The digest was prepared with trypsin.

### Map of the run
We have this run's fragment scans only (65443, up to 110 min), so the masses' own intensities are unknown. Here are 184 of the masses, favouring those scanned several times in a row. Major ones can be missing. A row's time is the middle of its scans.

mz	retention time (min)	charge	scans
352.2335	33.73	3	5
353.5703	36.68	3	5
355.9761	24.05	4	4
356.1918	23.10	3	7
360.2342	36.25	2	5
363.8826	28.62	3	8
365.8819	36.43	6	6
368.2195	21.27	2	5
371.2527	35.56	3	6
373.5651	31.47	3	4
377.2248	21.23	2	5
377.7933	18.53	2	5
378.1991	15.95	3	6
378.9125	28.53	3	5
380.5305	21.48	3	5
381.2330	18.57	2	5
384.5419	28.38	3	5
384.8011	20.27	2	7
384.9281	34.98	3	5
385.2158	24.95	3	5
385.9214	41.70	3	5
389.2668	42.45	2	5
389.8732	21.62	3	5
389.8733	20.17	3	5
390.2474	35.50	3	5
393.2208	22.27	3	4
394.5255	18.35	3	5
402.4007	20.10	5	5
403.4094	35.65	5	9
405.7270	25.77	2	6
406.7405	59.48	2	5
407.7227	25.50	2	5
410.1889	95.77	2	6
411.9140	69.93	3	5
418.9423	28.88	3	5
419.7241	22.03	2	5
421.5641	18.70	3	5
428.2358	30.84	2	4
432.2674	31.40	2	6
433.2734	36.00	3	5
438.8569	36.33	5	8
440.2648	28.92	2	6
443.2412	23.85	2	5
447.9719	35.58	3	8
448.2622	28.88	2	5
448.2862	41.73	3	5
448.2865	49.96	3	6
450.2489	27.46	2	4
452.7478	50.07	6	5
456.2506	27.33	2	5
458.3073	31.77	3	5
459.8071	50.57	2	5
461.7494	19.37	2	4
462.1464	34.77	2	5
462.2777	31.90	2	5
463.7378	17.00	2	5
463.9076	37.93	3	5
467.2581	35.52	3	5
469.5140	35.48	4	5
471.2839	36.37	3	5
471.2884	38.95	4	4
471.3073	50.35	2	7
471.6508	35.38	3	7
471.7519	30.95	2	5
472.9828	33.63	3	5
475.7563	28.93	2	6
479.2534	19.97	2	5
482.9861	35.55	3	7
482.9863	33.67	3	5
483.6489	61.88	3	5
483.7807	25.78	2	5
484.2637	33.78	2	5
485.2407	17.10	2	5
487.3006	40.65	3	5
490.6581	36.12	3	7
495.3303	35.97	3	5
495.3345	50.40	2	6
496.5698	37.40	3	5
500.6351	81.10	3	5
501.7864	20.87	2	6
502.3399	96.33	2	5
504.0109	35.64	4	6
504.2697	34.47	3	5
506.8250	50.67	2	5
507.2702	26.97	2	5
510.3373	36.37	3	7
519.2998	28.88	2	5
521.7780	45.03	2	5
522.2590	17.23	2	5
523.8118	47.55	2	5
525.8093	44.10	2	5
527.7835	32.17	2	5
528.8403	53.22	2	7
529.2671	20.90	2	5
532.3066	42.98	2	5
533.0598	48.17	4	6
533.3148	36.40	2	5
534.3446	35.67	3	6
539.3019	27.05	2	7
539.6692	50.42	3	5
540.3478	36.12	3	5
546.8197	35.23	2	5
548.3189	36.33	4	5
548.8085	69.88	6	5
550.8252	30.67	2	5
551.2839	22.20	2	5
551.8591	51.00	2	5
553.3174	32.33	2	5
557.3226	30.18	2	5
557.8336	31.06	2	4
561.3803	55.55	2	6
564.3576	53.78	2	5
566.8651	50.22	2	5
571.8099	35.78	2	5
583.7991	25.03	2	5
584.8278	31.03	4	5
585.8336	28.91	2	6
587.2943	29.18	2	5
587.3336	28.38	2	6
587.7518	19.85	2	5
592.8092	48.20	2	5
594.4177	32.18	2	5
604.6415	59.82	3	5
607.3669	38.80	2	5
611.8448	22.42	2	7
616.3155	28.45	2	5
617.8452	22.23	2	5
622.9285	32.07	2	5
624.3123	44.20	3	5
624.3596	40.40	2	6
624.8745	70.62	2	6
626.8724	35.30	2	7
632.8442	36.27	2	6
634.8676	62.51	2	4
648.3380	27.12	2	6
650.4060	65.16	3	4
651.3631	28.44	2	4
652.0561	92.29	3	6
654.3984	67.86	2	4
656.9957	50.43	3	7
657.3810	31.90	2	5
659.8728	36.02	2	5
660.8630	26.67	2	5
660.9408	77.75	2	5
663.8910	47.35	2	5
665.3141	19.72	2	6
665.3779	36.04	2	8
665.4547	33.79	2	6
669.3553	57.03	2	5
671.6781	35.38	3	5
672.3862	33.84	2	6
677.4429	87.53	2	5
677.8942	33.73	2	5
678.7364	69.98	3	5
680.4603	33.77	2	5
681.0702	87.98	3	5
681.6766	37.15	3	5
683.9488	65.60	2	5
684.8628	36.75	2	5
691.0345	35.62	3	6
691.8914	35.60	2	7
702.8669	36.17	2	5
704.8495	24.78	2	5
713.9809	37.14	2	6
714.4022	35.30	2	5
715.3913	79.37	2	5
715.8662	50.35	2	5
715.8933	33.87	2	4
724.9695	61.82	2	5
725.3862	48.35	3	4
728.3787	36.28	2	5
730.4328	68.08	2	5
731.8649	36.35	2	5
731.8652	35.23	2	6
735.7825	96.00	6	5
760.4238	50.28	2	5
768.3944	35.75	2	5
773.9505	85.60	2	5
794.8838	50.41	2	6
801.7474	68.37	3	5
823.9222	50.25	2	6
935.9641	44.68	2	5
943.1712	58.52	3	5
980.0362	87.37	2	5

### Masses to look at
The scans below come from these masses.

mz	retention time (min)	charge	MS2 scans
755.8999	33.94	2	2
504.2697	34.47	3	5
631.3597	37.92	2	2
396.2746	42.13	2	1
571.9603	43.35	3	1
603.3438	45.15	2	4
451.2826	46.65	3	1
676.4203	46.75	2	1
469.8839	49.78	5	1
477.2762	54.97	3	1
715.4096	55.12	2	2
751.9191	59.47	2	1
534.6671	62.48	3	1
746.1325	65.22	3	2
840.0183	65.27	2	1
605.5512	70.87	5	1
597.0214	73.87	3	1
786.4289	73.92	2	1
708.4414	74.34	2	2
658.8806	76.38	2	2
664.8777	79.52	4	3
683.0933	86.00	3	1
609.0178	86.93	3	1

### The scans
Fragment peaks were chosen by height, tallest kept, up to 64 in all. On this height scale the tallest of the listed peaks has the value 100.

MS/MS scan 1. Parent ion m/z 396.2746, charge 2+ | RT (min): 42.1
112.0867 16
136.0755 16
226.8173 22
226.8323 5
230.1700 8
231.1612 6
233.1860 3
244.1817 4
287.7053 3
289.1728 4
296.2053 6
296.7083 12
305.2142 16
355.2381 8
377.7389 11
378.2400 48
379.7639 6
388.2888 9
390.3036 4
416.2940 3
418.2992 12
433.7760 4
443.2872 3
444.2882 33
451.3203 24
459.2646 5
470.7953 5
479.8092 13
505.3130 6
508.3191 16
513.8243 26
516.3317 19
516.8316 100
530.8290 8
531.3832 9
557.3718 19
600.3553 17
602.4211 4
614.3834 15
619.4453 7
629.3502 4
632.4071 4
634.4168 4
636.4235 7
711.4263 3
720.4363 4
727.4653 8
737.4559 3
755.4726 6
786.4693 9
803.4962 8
Matched peaks: none made
Candidates: no peptide assigned

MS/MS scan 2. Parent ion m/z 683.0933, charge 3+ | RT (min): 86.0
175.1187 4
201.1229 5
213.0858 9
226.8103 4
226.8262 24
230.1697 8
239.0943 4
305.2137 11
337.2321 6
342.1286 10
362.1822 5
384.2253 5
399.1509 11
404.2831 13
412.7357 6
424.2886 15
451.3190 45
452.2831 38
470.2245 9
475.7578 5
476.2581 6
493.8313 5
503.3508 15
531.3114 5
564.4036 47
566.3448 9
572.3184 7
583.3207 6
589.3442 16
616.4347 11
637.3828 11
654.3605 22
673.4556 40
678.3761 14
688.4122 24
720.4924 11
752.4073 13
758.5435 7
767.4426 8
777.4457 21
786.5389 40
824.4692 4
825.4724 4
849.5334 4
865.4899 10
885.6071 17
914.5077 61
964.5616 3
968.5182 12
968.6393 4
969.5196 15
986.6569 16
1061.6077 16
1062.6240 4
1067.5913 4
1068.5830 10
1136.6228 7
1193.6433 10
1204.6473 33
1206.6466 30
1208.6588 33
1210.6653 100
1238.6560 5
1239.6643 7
Matched peaks: 451.3190: y1; 564.4036: y2; 720.4924: y4; 849.5334: y5; 964.5616: y6; 1061.6077: y7; 531.3114: y7²⁺; 404.2831: b1; 503.3508: b2; 616.4347: b3; 673.4556: b4; 786.5389: b5; 885.6071: b6; 986.6569: b7; 968.6393: b7-H2O; 758.5435: a5; 342.1286: internal PDE; 399.1509: internal PDEG; 305.2137: tag ion
Candidates:
#1 [TMTpro]-VVLGLVTPDEGVIK[TMTpro] (prob. 99%)
Probable second peptide in the scan: [TMTpro]-FMALGSGVIIDADK[TMTpro], charge 3, m/z 682.39; its peaks: 566.3448: y2; 583.3207: b2; 637.3828: y3; 654.3605: b3; 752.4073: y4; 767.4426: b4; 824.4692: b5; 865.4899: y5; 968.5182: b7; 1067.5913: b8

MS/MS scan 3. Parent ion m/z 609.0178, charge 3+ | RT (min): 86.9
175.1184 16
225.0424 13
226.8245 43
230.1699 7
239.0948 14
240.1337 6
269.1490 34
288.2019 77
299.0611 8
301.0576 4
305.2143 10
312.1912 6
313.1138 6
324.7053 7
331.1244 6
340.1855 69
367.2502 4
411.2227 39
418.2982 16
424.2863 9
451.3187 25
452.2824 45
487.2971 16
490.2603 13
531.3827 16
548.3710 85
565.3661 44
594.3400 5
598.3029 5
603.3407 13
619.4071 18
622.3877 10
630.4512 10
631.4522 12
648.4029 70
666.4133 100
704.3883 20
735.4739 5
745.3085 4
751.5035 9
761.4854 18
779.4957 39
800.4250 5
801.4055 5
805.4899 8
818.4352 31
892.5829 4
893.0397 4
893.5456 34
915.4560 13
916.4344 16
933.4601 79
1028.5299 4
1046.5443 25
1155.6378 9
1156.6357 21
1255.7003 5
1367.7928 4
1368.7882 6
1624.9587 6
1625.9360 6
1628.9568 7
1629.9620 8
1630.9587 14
Matched peaks: 175.1184: y1; 288.2019: y2; 490.2603: y4; 603.3407: y5; 704.3883: y6; 818.4352: y7; 933.4601: y8; 1046.5443: y9; 452.2824: b1; 565.3661: b2; 666.4133: b3; 779.4957: b4; 892.5829: b5; 800.4250: y7-H2O; 801.4055: y7-NH3; 915.4560: y8-H2O; 916.4344: y8-NH3; 1028.5299: y9-H2O; 648.4029: b3-H2O; 761.4854: b4-H2O; 424.2863: a1; 751.5035: a4; 313.1138: internal N[Deamidated]NT-H2O; 331.1244: internal N[Deamidated]NT; 305.2143: tag ion
Candidates:
#1 [TMTpro]-FITIIN[Deamidated]NTLSDIR (prob. 90%)

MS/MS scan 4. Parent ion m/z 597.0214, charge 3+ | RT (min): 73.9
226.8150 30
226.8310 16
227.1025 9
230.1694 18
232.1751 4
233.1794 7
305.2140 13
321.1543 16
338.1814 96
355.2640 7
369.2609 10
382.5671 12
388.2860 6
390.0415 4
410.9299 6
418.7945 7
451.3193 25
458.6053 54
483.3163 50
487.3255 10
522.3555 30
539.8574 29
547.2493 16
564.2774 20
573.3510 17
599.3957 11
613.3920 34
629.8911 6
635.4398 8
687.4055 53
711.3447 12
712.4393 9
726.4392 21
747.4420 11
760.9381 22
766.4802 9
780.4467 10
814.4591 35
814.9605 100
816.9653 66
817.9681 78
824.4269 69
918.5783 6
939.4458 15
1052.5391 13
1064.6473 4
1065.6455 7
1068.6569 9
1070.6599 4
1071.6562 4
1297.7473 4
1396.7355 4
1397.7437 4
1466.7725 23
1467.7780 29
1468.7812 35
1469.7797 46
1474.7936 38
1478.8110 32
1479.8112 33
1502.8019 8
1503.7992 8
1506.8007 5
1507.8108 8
Matched peaks: 338.1814: y2; 564.2774: y4; 711.3447: y5; 824.4269: y6; 939.4458: y7; 1052.5391: y8; 369.2609: b1²⁺; 483.3163: b3²⁺; 539.8574: b4²⁺; 613.3920: b5²⁺; 726.4392: b7²⁺; 321.1543: y2-NH3; 547.2493: y4-NH3; 305.2140: tag ion
Candidates:
#1 [TMTpro]-K[TMTpro]LDLFPEYR (prob. 99%)

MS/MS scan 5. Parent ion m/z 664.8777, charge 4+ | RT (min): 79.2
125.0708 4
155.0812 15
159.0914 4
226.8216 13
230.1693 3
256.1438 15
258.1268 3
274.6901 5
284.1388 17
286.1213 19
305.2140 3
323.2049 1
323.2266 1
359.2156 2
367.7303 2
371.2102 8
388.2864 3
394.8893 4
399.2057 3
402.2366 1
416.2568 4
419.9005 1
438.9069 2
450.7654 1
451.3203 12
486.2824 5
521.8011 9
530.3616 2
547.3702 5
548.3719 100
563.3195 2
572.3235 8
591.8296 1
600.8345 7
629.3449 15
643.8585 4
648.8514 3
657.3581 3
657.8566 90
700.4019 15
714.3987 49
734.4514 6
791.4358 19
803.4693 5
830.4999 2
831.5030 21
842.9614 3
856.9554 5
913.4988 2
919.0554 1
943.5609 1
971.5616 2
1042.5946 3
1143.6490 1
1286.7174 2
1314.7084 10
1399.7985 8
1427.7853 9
Matched peaks: 451.3203: y1; 548.3719: y2; 274.6901: y2²⁺; 734.4514: y3; 367.7303: y3²⁺; 831.5030: y4; 416.2568: y4²⁺; 1399.7985: y10; 700.4019: y10²⁺; 803.4693: b5; 402.2366: b5²⁺; 450.7654: b6²⁺; 971.5616: b7; 486.2824: b7²⁺; 1042.5946: b8; 521.8011: b8²⁺; 1143.6490: b9; 572.3235: b9²⁺; 600.8345: b10²⁺; 629.3449: b11²⁺; 1314.7084: b12; 657.8566: b12²⁺; 1427.7853: b13; 714.3987: b13²⁺; 791.4358: b15²⁺; 856.9554: b16²⁺; 913.4988: b17²⁺; 530.3616: y2-H2O; 359.2156: y3-NH3²⁺; 563.3195: b9-H2O²⁺; 591.8296: b10-H2O²⁺; 648.8514: b12-H2O²⁺; 943.5609: a7; 1286.7174: a12; 155.0812: internal PG; 256.1438: internal PW-CO; 284.1388: internal PW; 286.1213: internal PGM; 399.2057: internal IPGM; 159.0914: immonium W; 305.2140: tag ion
Candidates:
#1 [TMTpro]-RAEAAPAATGGGIPGMLPWPK[TMTpro] (prob. 99%)

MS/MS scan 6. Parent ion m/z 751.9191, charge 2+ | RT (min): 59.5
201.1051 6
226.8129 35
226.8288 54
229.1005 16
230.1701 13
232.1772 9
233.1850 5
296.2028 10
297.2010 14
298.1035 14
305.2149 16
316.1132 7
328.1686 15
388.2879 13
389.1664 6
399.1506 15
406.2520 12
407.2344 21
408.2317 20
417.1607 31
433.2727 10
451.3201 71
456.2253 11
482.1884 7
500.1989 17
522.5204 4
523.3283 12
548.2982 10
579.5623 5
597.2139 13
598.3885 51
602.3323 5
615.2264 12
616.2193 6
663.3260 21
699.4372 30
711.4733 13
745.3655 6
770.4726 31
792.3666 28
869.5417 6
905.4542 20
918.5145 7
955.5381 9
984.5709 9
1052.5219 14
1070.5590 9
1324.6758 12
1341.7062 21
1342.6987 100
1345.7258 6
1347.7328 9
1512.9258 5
Matched peaks: 451.3201: y1; 598.3885: y2; 711.4733: y3; 955.5381: y5; 1070.5590: y6; 433.2727: b1; 548.2982: b2; 663.3260: b3; 792.3666: b4; 905.4542: b5; 1052.5219: b6; 305.2149: tag ion
Candidates:
#1 [TMTpro]-QDDEIFK[TMTpro] (prob. 99%)

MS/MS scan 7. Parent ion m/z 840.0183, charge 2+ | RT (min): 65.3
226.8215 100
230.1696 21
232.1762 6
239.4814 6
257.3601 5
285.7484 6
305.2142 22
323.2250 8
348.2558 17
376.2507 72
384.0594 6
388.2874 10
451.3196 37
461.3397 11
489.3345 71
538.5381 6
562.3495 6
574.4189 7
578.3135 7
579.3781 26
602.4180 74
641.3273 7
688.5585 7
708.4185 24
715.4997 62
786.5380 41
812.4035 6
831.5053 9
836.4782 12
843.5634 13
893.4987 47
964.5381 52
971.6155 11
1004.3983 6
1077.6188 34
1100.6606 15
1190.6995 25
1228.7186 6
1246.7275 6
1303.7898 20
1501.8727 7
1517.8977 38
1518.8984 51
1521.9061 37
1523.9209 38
Matched peaks: 451.3196: y1; 579.3781: y2; 708.4185: y3; 836.4782: y4; 893.4987: y5; 964.5381: y6; 1077.6188: y7; 1190.6995: y8; 1303.7898: y9; 376.2507: b1; 489.3345: b2; 602.4180: b3; 715.4997: b4; 786.5380: b5; 843.5634: b6; 971.6155: b7; 1100.6606: b8; 1228.7186: b9; 562.3495: y2-NH3; 348.2558: a1; 461.3397: a2; 574.4189: a3; 831.5053: parent-NH3²⁺; 305.2142: tag ion
Candidates:
#1 [TMTpro]-AILLAGQEQK[TMTpro] (prob. 99%)

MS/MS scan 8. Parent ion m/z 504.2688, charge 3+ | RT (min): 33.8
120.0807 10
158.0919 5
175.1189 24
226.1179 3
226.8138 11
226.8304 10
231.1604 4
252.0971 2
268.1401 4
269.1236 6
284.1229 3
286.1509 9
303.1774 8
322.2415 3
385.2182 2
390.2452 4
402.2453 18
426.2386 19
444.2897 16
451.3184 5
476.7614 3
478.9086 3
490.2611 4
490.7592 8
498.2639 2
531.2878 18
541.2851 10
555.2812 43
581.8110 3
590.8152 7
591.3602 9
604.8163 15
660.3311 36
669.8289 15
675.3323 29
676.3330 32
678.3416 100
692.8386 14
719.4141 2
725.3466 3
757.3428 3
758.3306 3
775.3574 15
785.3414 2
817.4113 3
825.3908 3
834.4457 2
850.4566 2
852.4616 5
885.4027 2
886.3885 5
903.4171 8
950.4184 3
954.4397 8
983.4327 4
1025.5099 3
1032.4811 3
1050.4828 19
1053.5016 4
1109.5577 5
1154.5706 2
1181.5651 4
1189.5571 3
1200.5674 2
Matched peaks: 175.1189: y1; 303.1774: y2; 402.2453: y3; 531.2878: y4; 660.3311: y5; 775.3574: y6; 903.4171: y7; 1050.4828: y8; 231.1604: b1²⁺; 426.2386: b4²⁺; 490.7592: b5²⁺; 1109.5577: b6; 555.2812: b6²⁺; 604.8163: b7²⁺; 158.0919: y1-NH3; 286.1509: y2-NH3; 385.2182: y3-NH3; 757.3428: y6-H2O; 758.3306: y6-NH3; 885.4027: y7-H2O; 886.3885: y7-NH3; 1032.4811: y8-H2O; 591.3602: b2-NH3; 719.4141: b3-NH3; 834.4457: b4-NH3; 498.2639: parent-H2O³⁺; 120.0807: immonium F
Candidates:
#1 [TMTpro]-RFQDEEVQR (prob. 99%)

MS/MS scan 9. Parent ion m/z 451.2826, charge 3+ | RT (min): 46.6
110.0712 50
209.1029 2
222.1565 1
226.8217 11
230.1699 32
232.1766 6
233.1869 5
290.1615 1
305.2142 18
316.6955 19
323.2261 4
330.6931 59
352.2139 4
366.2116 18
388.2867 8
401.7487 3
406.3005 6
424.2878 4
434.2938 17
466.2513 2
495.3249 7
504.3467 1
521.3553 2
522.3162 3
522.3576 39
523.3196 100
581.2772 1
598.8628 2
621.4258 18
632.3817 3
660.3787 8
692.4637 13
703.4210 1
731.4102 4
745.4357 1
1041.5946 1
Matched peaks: 522.3576: y2; 621.4258: y3; 692.4637: y4; 523.3196: b2; 660.3787: b3; 330.6931: b3²⁺; 731.4102: b4; 366.2116: b4²⁺; 434.2938: y1-NH3; 504.3467: y2-H2O; 424.2878: a1; 495.3249: a2; 632.3817: a3; 703.4210: a4; 209.1029: internal AH; 110.0712: immonium H; 305.2142: tag ion
Candidates:
#1 [TMTpro]-FAHAVAK[TMTpro] (prob. 95%)

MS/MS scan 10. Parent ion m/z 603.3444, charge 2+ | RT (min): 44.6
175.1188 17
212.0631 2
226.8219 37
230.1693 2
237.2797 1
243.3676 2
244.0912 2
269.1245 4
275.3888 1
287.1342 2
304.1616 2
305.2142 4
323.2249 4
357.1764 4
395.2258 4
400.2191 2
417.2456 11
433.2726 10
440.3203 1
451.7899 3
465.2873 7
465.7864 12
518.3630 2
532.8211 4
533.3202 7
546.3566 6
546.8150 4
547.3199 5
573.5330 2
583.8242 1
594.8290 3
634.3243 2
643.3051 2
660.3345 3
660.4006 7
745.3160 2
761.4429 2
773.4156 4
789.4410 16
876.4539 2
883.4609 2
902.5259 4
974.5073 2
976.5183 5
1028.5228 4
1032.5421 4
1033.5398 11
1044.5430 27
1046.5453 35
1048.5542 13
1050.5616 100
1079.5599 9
Matched peaks: 175.1188: y1; 304.1616: y2; 417.2456: y3; 660.3345: y5; 773.4156: y6; 433.2726: b1; 546.3566: b2; 660.4006: b3; 789.4410: b4; 902.5259: b5; 287.1342: y2-NH3; 400.2191: y3-NH3; 643.3051: y5-NH3; 518.3630: a2; 761.4429: a4; 594.8290: parent-NH3²⁺; 357.1764: internal LNE; 305.2142: tag ion
Candidates:
#1 [TMTpro]-QLNEIER (prob. 99%)

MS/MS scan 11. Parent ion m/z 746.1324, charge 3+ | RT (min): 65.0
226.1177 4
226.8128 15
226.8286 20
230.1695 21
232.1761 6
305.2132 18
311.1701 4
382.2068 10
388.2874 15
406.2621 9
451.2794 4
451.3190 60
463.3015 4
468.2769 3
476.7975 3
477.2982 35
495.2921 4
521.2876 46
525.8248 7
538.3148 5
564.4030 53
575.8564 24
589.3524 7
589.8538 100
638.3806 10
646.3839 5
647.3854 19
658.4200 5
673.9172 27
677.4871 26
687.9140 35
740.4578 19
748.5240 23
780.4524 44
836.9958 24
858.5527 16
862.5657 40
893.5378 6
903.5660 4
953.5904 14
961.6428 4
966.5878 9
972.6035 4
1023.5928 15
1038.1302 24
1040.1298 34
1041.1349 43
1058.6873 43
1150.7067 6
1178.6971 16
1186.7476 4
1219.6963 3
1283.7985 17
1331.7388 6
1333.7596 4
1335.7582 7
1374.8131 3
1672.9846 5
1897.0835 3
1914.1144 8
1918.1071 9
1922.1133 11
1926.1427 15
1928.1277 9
Matched peaks: 451.3190: y1; 564.4030: y2; 677.4871: y3; 748.5240: y4; 862.5657: y5; 961.6428: y6; 1058.6873: y7; 1186.7476: y8; 1283.7985: y9; 858.5527: y10²⁺; 406.2621: b1; 521.2876: b2; 953.5904: b3; 477.2982: b3²⁺; 525.8248: b4²⁺; 1178.6971: b5; 589.8538: b5²⁺; 638.3806: b6²⁺; 1374.8131: b7; 687.9140: b7²⁺; 780.4524: b9²⁺; 1672.9846: b10; 836.9958: b10²⁺; 893.5378: b11²⁺; 1150.7067: a5; 740.4578: parent-NH3³⁺; 226.1177: internal PQ; 311.1701: internal PVN; 382.2068: internal PVNA; 495.2921: internal PVNAL; 658.4200: internal K[TMTpro]PQ; 305.2132: tag ion
Candidates:
#1 [TMTpro]-TDK[TMTpro]PQPVNALLK[TMTpro] (prob. 99%)

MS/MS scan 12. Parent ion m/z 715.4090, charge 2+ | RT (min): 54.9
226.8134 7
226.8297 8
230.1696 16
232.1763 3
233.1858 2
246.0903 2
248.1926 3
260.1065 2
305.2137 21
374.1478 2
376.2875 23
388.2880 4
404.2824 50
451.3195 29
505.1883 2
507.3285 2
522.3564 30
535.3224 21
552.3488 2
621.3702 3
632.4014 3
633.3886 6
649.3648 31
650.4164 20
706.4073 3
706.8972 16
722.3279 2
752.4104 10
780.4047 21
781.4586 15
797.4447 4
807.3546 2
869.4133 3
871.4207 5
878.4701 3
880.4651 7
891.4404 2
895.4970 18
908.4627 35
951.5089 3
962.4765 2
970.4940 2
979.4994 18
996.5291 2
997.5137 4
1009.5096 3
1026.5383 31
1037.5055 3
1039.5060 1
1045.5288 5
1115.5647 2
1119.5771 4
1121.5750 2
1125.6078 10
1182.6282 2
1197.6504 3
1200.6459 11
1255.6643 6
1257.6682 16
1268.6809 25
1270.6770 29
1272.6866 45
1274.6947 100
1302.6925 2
Matched peaks: 451.3195: y1; 522.3564: y2; 650.4164: y3; 781.4586: y4; 895.4970: y5; 1026.5383: y6; 404.2824: b1; 535.3224: b2; 649.3648: b3; 780.4047: b4; 908.4627: b5; 979.4994: b6; 632.4014: y3-H2O; 633.3886: y3-NH3; 878.4701: y5-NH3; 1009.5096: y6-NH3; 891.4404: b5-NH3; 962.4765: b6-NH3; 376.2875: a1; 507.3285: a2; 621.3702: a3; 752.4104: a4; 880.4651: a5; 951.5089: a6; 706.4073: parent-H2O²⁺; 706.8972: parent-NH3²⁺; 246.0903: internal MN; 260.1065: internal MQ; 374.1478: internal NMQ; 505.1883: internal MNMQ; 305.2137: tag ion
Candidates:
#1 [TMTpro]-VMNMQAK[TMTpro] (prob. 99%)

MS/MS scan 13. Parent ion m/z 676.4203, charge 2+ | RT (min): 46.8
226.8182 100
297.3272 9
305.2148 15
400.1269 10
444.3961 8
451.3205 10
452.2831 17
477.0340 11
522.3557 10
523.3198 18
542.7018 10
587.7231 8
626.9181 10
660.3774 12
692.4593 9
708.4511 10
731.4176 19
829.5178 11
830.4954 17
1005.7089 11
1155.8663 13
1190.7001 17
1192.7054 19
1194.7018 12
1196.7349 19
The same neutral mass as scan 9, in a different charge state and at about the same time. Recurring here: scan 9's b2, b3, b4, y2 and y4.
Matched peaks: 451.3205: y1; 522.3557: y2; 692.4593: y4; 829.5178: y5; 452.2831: b1; 523.3198: b2; 660.3774: b3; 731.4176: b4; 830.4954: b5; 305.2148: tag ion
Candidates:
#1 [TMTpro]-FAHAVAK[TMTpro] (prob. 99%)

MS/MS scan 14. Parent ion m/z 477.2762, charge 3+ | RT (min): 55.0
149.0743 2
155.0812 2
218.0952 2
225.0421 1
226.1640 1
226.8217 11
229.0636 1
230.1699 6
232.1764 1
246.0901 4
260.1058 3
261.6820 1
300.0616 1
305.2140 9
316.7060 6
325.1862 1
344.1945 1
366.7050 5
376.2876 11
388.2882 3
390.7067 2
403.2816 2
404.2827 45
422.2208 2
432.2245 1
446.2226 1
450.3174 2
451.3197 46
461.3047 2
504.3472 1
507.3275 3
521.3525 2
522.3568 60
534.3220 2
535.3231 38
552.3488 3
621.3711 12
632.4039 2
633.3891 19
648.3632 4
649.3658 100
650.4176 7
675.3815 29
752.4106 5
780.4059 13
Same neutral mass as scan 12, at another charge and at about the same time. Shared peaks include scan 12's b1, b2, b3, b4, y1, y2 and y3.
Matched peaks: 451.3197: y1; 226.1640: y1²⁺; 522.3568: y2; 261.6820: y2²⁺; 650.4176: y3; 404.2827: b1; 535.3231: b2; 649.3658: b3; 780.4059: b4; 504.3472: y2-H2O; 632.4039: y3-H2O; 633.3891: y3-NH3; 376.2876: a1; 507.3275: a2; 621.3711: a3; 752.4106: a4; 218.0952: internal MN-CO; 246.0901: internal MN; 260.1058: internal MQ; 305.2140: tag ion
Candidates:
#1 [TMTpro]-VMNMQAK[TMTpro] (prob. 99%)

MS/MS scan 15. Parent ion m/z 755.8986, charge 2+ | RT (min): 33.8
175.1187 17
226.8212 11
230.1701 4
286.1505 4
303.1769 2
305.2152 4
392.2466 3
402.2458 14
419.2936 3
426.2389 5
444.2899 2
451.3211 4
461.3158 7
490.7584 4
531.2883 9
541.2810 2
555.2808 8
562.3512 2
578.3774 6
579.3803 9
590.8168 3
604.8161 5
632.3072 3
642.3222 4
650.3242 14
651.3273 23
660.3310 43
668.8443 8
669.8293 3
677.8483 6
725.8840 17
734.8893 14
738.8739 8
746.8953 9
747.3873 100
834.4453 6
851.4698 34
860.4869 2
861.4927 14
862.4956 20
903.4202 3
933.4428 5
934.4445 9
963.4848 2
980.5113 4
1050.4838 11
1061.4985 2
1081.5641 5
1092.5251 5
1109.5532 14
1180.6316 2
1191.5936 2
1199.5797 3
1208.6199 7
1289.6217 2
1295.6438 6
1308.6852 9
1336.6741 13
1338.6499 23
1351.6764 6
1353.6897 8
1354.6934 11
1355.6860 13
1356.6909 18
Same neutral mass as scan 8, at another charge and at about the same time. Recurring here: scan 8's b7²⁺, y1, y2, y3, y4, y5, y7 and y8.
Matched peaks: 175.1187: y1; 303.1769: y2; 402.2458: y3; 531.2883: y4; 660.3310: y5; 903.4202: y7; 1050.4838: y8; 461.3158: b1; 851.4698: b4; 426.2389: b4²⁺; 980.5113: b5; 490.7584: b5²⁺; 1109.5532: b6; 555.2808: b6²⁺; 1208.6199: b7; 604.8161: b7²⁺; 1336.6741: b8; 668.8443: b8²⁺; 286.1505: y2-NH3; 642.3222: y5-H2O; 834.4453: b4-NH3; 963.4848: b5-NH3; 1092.5251: b6-NH3; 1191.5936: b7-NH3; 1081.5641: a6; 1180.6316: a7; 1308.6852: a8; 746.8953: parent-H2O²⁺; 747.3873: parent-NH3²⁺; 305.2152: tag ion
Candidates:
#1 [TMTpro]-RFQDEEVQR (prob. 99%)

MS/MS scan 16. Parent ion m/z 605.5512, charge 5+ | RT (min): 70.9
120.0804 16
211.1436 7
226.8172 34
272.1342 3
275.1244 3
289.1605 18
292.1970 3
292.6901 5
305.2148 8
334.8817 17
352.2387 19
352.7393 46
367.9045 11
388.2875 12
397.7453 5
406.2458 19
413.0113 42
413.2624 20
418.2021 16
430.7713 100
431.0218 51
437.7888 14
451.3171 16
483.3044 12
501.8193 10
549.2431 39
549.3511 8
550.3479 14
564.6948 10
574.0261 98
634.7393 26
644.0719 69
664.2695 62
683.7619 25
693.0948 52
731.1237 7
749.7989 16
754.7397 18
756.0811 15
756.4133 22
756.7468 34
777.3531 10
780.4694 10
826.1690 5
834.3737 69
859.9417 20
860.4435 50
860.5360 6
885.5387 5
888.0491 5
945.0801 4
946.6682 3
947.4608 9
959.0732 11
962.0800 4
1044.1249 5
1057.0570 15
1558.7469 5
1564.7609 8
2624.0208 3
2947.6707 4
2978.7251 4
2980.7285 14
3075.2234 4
Matched peaks: 289.1605: y3; 418.2021: y4; 549.2431: y5; 275.1244: y5²⁺; 664.2695: y6; 777.3531: y7; 834.3737: y8; 947.4608: y9; 437.7888: b2²⁺; 292.1970: b2³⁺; 501.8193: b3²⁺; 334.8817: b3³⁺; 367.9045: b4³⁺; 406.2458: b5³⁺; 550.3479: b6³⁺; 860.5360: b7²⁺; 574.0261: b7³⁺; 644.0719: b9³⁺; 693.0948: b10³⁺; 749.7989: b12³⁺; 272.1342: y3-NH3; 211.1436: internal PL; 120.0804: immonium F; 305.2148: tag ion
Candidates:
#1 [TMTpro]-HK[TMTpro]QVDK[TMTpro]APLFIGIDMEGGR (prob. 99%)

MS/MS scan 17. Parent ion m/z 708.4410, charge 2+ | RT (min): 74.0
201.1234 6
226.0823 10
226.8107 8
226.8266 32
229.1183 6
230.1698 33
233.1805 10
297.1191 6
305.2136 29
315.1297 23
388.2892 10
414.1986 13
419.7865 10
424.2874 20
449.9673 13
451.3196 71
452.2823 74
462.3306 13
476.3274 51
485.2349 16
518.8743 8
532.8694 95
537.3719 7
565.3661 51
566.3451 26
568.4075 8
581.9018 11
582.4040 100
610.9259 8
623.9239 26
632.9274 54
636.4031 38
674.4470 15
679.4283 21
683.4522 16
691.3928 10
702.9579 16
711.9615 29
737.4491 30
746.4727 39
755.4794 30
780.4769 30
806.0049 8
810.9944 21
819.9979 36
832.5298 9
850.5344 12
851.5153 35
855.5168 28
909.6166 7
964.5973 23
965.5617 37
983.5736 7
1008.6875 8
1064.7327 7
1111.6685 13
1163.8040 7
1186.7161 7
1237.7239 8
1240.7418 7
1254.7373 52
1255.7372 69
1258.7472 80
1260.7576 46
Matched peaks: 451.3196: y1; 566.3451: y2; 679.4283: y3; 780.4769: y4; 851.5153: y5; 964.5973: y6; 452.2823: b1; 565.3661: b2; 636.4031: b3; 737.4491: b4; 850.5344: b5; 965.5617: b6; 832.5298: b5-H2O; 424.2874: a1; 537.3719: a2; 305.2136: tag ion
Candidates:
#1 [TMTpro]-FIATLDK[TMTpro] (prob. 99%)

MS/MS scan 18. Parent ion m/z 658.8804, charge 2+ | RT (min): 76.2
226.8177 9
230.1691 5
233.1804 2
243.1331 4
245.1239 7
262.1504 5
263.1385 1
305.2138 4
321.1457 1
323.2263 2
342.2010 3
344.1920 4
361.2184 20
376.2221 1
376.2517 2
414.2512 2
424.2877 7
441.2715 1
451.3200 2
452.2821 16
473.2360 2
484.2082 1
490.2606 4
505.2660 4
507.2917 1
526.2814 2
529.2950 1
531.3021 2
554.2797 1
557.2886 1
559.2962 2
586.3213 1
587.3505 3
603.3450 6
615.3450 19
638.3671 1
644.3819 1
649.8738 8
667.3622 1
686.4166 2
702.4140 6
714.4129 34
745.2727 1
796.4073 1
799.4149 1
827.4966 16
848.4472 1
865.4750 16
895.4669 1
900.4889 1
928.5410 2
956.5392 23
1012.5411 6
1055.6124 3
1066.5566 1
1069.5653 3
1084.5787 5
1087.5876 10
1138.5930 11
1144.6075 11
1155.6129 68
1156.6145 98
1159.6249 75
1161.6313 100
Matched peaks: 262.1504: y2; 361.2184: y3; 490.2606: y4; 603.3450: y5; 702.4140: y6; 865.4750: y7; 452.2821: b1; 615.3450: b2; 714.4129: b3; 827.4966: b4; 956.5392: b5; 1055.6124: b6; 245.1239: y2-NH3; 344.1920: y3-NH3; 473.2360: y4-NH3; 586.3213: y5-NH3; 848.4472: y7-NH3; 424.2877: a1; 587.3505: a2; 686.4166: a3; 928.5410: a5; 649.8738: parent-H2O²⁺; 342.2010: internal VLE; 376.2221: internal YVL; 441.2715: internal VLEV; 505.2660: internal YVLE; 305.2138: tag ion
Candidates:
#1 [TMTpro]-FYVLEVSR (prob. 99%)

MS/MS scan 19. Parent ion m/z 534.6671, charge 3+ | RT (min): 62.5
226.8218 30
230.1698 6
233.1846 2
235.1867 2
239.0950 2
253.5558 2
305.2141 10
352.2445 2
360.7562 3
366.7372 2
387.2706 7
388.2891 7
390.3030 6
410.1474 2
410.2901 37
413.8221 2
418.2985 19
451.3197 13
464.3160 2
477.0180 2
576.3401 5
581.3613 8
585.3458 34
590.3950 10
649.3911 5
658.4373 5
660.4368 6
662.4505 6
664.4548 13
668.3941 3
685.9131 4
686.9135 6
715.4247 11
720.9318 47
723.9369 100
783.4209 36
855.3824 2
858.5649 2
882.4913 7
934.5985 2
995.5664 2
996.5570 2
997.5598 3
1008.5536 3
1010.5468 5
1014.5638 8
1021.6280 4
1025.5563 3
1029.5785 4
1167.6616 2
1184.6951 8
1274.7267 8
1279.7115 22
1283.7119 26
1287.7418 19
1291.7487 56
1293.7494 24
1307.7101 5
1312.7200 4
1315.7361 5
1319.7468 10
Matched peaks: 451.3197: y1; 360.7562: y3²⁺; 410.2901: y4²⁺; 934.5985: y5; 1021.6280: y6; 1184.6951: y7; 418.2985: b1; 581.3613: b2; 668.3941: b3; 783.4209: b4; 882.4913: b5; 995.5664: b6; 576.3401: b7²⁺; 590.3950: y2-NH3; 352.2445: y3-NH3²⁺; 1167.6616: y7-NH3; 390.3030: a1; 305.2141: tag ion
Candidates:
#1 [TMTpro]-IYSDVLRK[TMTpro] (prob. 99%)

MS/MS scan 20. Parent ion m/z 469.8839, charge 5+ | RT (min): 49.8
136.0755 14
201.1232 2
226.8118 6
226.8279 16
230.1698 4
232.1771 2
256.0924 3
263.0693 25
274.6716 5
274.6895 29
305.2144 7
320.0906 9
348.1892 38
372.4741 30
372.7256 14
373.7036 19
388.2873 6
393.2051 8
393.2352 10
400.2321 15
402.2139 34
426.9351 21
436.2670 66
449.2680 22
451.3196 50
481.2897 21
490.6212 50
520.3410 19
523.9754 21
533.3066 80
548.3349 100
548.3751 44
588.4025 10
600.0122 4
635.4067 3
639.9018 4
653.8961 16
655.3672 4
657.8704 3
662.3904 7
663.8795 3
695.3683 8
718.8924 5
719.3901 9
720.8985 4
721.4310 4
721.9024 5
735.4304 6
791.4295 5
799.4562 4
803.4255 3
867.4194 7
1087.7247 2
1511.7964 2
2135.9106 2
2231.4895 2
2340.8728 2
Matched peaks: 451.3196: y1; 548.3751: y2; 274.6895: y2²⁺; 635.4067: y3; 653.8961: b5²⁺; 436.2670: b5³⁺; 735.4304: b6²⁺; 490.6212: b6³⁺; 799.4562: b7²⁺; 533.3066: b7³⁺; 600.0122: b9³⁺; 201.1232: internal LS; 136.0755: immonium Y; 305.2144: tag ion
Candidates:
#1 [TMTpro]-RK[TMTpro]EFHYQLSPK[TMTpro] (prob. 80%)

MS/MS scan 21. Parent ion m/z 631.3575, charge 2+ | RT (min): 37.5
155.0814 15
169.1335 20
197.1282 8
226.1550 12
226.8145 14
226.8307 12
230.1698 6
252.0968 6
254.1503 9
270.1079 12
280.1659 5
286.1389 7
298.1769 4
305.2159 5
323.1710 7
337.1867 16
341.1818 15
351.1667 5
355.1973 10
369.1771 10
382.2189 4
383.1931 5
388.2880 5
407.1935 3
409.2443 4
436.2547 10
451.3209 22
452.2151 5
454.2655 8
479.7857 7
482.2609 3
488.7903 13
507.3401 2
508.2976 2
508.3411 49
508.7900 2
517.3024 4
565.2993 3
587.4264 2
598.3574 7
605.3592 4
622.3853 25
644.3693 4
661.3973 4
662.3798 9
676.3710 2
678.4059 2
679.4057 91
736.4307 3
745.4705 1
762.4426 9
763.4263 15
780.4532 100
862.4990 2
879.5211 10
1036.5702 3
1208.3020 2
Matched peaks: 451.3209: y1; 508.3411: y2; 622.3853: y3; 679.4057: y4; 780.4532: y5; 879.5211: y6; 488.7903: y7²⁺; 517.3024: y8²⁺; 286.1389: b3; 383.1931: b4; 482.2609: b5; 605.3592: y3-NH3; 661.3973: y4-H2O; 662.3798: y4-NH3; 762.4426: y5-H2O; 763.4263: y5-NH3; 382.2189: y5-NH3²⁺; 862.4990: y6-NH3; 479.7857: y7-H2O²⁺; 508.2976: y8-H2O²⁺; 508.7900: y8-NH3²⁺; 565.2993: b6-H2O; 355.1973: a4; 454.2655: a5; 155.0814: internal GP; 169.1335: internal PV-CO; 197.1282: internal PV; 254.1503: internal GPV; 270.1079: internal DGP; 280.1659: internal PVT-H2O; 298.1769: internal PVT; 369.1771: internal DGPV; 305.2159: tag ion
Candidates:
#1 LDGPVTGNGK[TMTpro] (prob. 99%)

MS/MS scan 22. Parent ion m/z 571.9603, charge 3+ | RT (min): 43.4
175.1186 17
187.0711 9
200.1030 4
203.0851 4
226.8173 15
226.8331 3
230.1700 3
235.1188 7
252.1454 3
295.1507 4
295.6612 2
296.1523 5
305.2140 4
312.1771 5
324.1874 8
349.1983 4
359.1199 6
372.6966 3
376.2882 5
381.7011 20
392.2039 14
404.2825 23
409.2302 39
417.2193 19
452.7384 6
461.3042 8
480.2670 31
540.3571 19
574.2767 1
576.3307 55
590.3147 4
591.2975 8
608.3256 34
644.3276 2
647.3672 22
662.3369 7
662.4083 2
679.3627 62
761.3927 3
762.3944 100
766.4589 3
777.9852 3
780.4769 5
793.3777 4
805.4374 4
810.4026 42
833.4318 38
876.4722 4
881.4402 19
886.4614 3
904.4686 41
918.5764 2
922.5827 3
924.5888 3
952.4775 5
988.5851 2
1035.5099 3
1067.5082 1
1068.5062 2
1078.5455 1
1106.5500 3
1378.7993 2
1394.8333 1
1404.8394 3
Matched peaks: 175.1186: y1; 312.1771: y2; 409.2302: y3; 480.2670: y4; 608.3256: y5; 679.3627: y6; 810.4026: y7; 881.4402: y8; 952.4775: y9; 1067.5082: y10; 404.2825: b1; 461.3042: b2; 576.3307: b3; 647.3672: b4; 762.3944: b5; 833.4318: b6; 904.4686: b7; 1035.5099: b8; 1106.5500: b9; 295.1507: y2-NH3; 392.2039: y3-NH3; 591.2975: y5-NH3; 296.1523: y5-NH3²⁺; 662.3369: y6-NH3; 793.3777: y7-NH3; 886.4614: b7-H2O; 376.2882: a1; 805.4374: a6; 876.4722: a7; 1078.5455: a9; 187.0711: internal DA; 200.1030: internal AQ; 203.0851: internal AM; 235.1188: internal PH; 359.1199: internal GDAD; 305.2140: tag ion
Candidates:
#1 [TMTpro]-VGDADAAMAQAPHR (prob. 99%)

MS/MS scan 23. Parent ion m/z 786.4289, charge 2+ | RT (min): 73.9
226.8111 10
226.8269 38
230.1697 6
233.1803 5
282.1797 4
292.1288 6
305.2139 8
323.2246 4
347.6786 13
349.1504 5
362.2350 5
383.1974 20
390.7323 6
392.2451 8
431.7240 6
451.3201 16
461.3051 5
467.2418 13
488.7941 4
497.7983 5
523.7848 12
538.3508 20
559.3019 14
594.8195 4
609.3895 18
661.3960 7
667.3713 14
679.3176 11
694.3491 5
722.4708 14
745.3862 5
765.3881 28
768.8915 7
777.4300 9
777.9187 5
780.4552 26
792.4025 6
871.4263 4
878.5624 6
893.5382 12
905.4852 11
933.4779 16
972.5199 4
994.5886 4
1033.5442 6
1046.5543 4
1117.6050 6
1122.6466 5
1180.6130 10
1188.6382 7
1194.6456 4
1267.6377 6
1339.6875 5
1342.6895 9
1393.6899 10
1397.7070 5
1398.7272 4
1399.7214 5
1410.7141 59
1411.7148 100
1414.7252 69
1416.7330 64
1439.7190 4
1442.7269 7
Matched peaks: 679.3176: y6; 792.4025: y7; 905.4852: y8; 1033.5442: y9; 1180.6130: y10; 392.2451: b1; 667.3713: b3; 780.4552: b4; 893.5382: b5; 994.5886: b6; 1122.6466: b7; 777.4300: parent-H2O²⁺; 777.9187: parent-NH3²⁺; 305.2139: tag ion
Candidates:
#1 [TMTpro]-SFQLITQMSGR (prob. 99%)

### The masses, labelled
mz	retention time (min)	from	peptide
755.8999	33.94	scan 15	[TMTpro]-RFQDEEVQR
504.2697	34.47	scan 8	[TMTpro]-RFQDEEVQR
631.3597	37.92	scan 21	LDGPVTGNGK[TMTpro]
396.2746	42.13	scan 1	no label
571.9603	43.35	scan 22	[TMTpro]-VGDADAAMAQAPHR
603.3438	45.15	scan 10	[TMTpro]-QLNEIER
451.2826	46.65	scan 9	[TMTpro]-FAHAVAK[TMTpro]
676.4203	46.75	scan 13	[TMTpro]-FAHAVAK[TMTpro]
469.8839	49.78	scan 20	[TMTpro]-RK[TMTpro]EFHYQLSPK[TMTpro] (uncertain)
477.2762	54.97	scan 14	[TMTpro]-VMNMQAK[TMTpro]
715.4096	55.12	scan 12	[TMTpro]-VMNMQAK[TMTpro]
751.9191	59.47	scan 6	[TMTpro]-QDDEIFK[TMTpro]
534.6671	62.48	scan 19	[TMTpro]-IYSDVLRK[TMTpro]
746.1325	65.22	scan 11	[TMTpro]-TDK[TMTpro]PQPVNALLK[TMTpro]
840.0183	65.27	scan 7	[TMTpro]-AILLAGQEQK[TMTpro]
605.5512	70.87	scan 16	[TMTpro]-HK[TMTpro]QVDK[TMTpro]APLFIGIDMEGGR
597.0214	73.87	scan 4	[TMTpro]-K[TMTpro]LDLFPEYR
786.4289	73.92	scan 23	[TMTpro]-SFQLITQMSGR
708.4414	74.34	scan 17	[TMTpro]-FIATLDK[TMTpro]
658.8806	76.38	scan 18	[TMTpro]-FYVLEVSR
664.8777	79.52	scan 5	[TMTpro]-RAEAAPAATGGGIPGMLPWPK[TMTpro]
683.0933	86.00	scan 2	[TMTpro]-VVLGLVTPDEGVIK[TMTpro]
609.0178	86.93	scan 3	[TMTpro]-FITIIN[Deamidated]NTLSDIR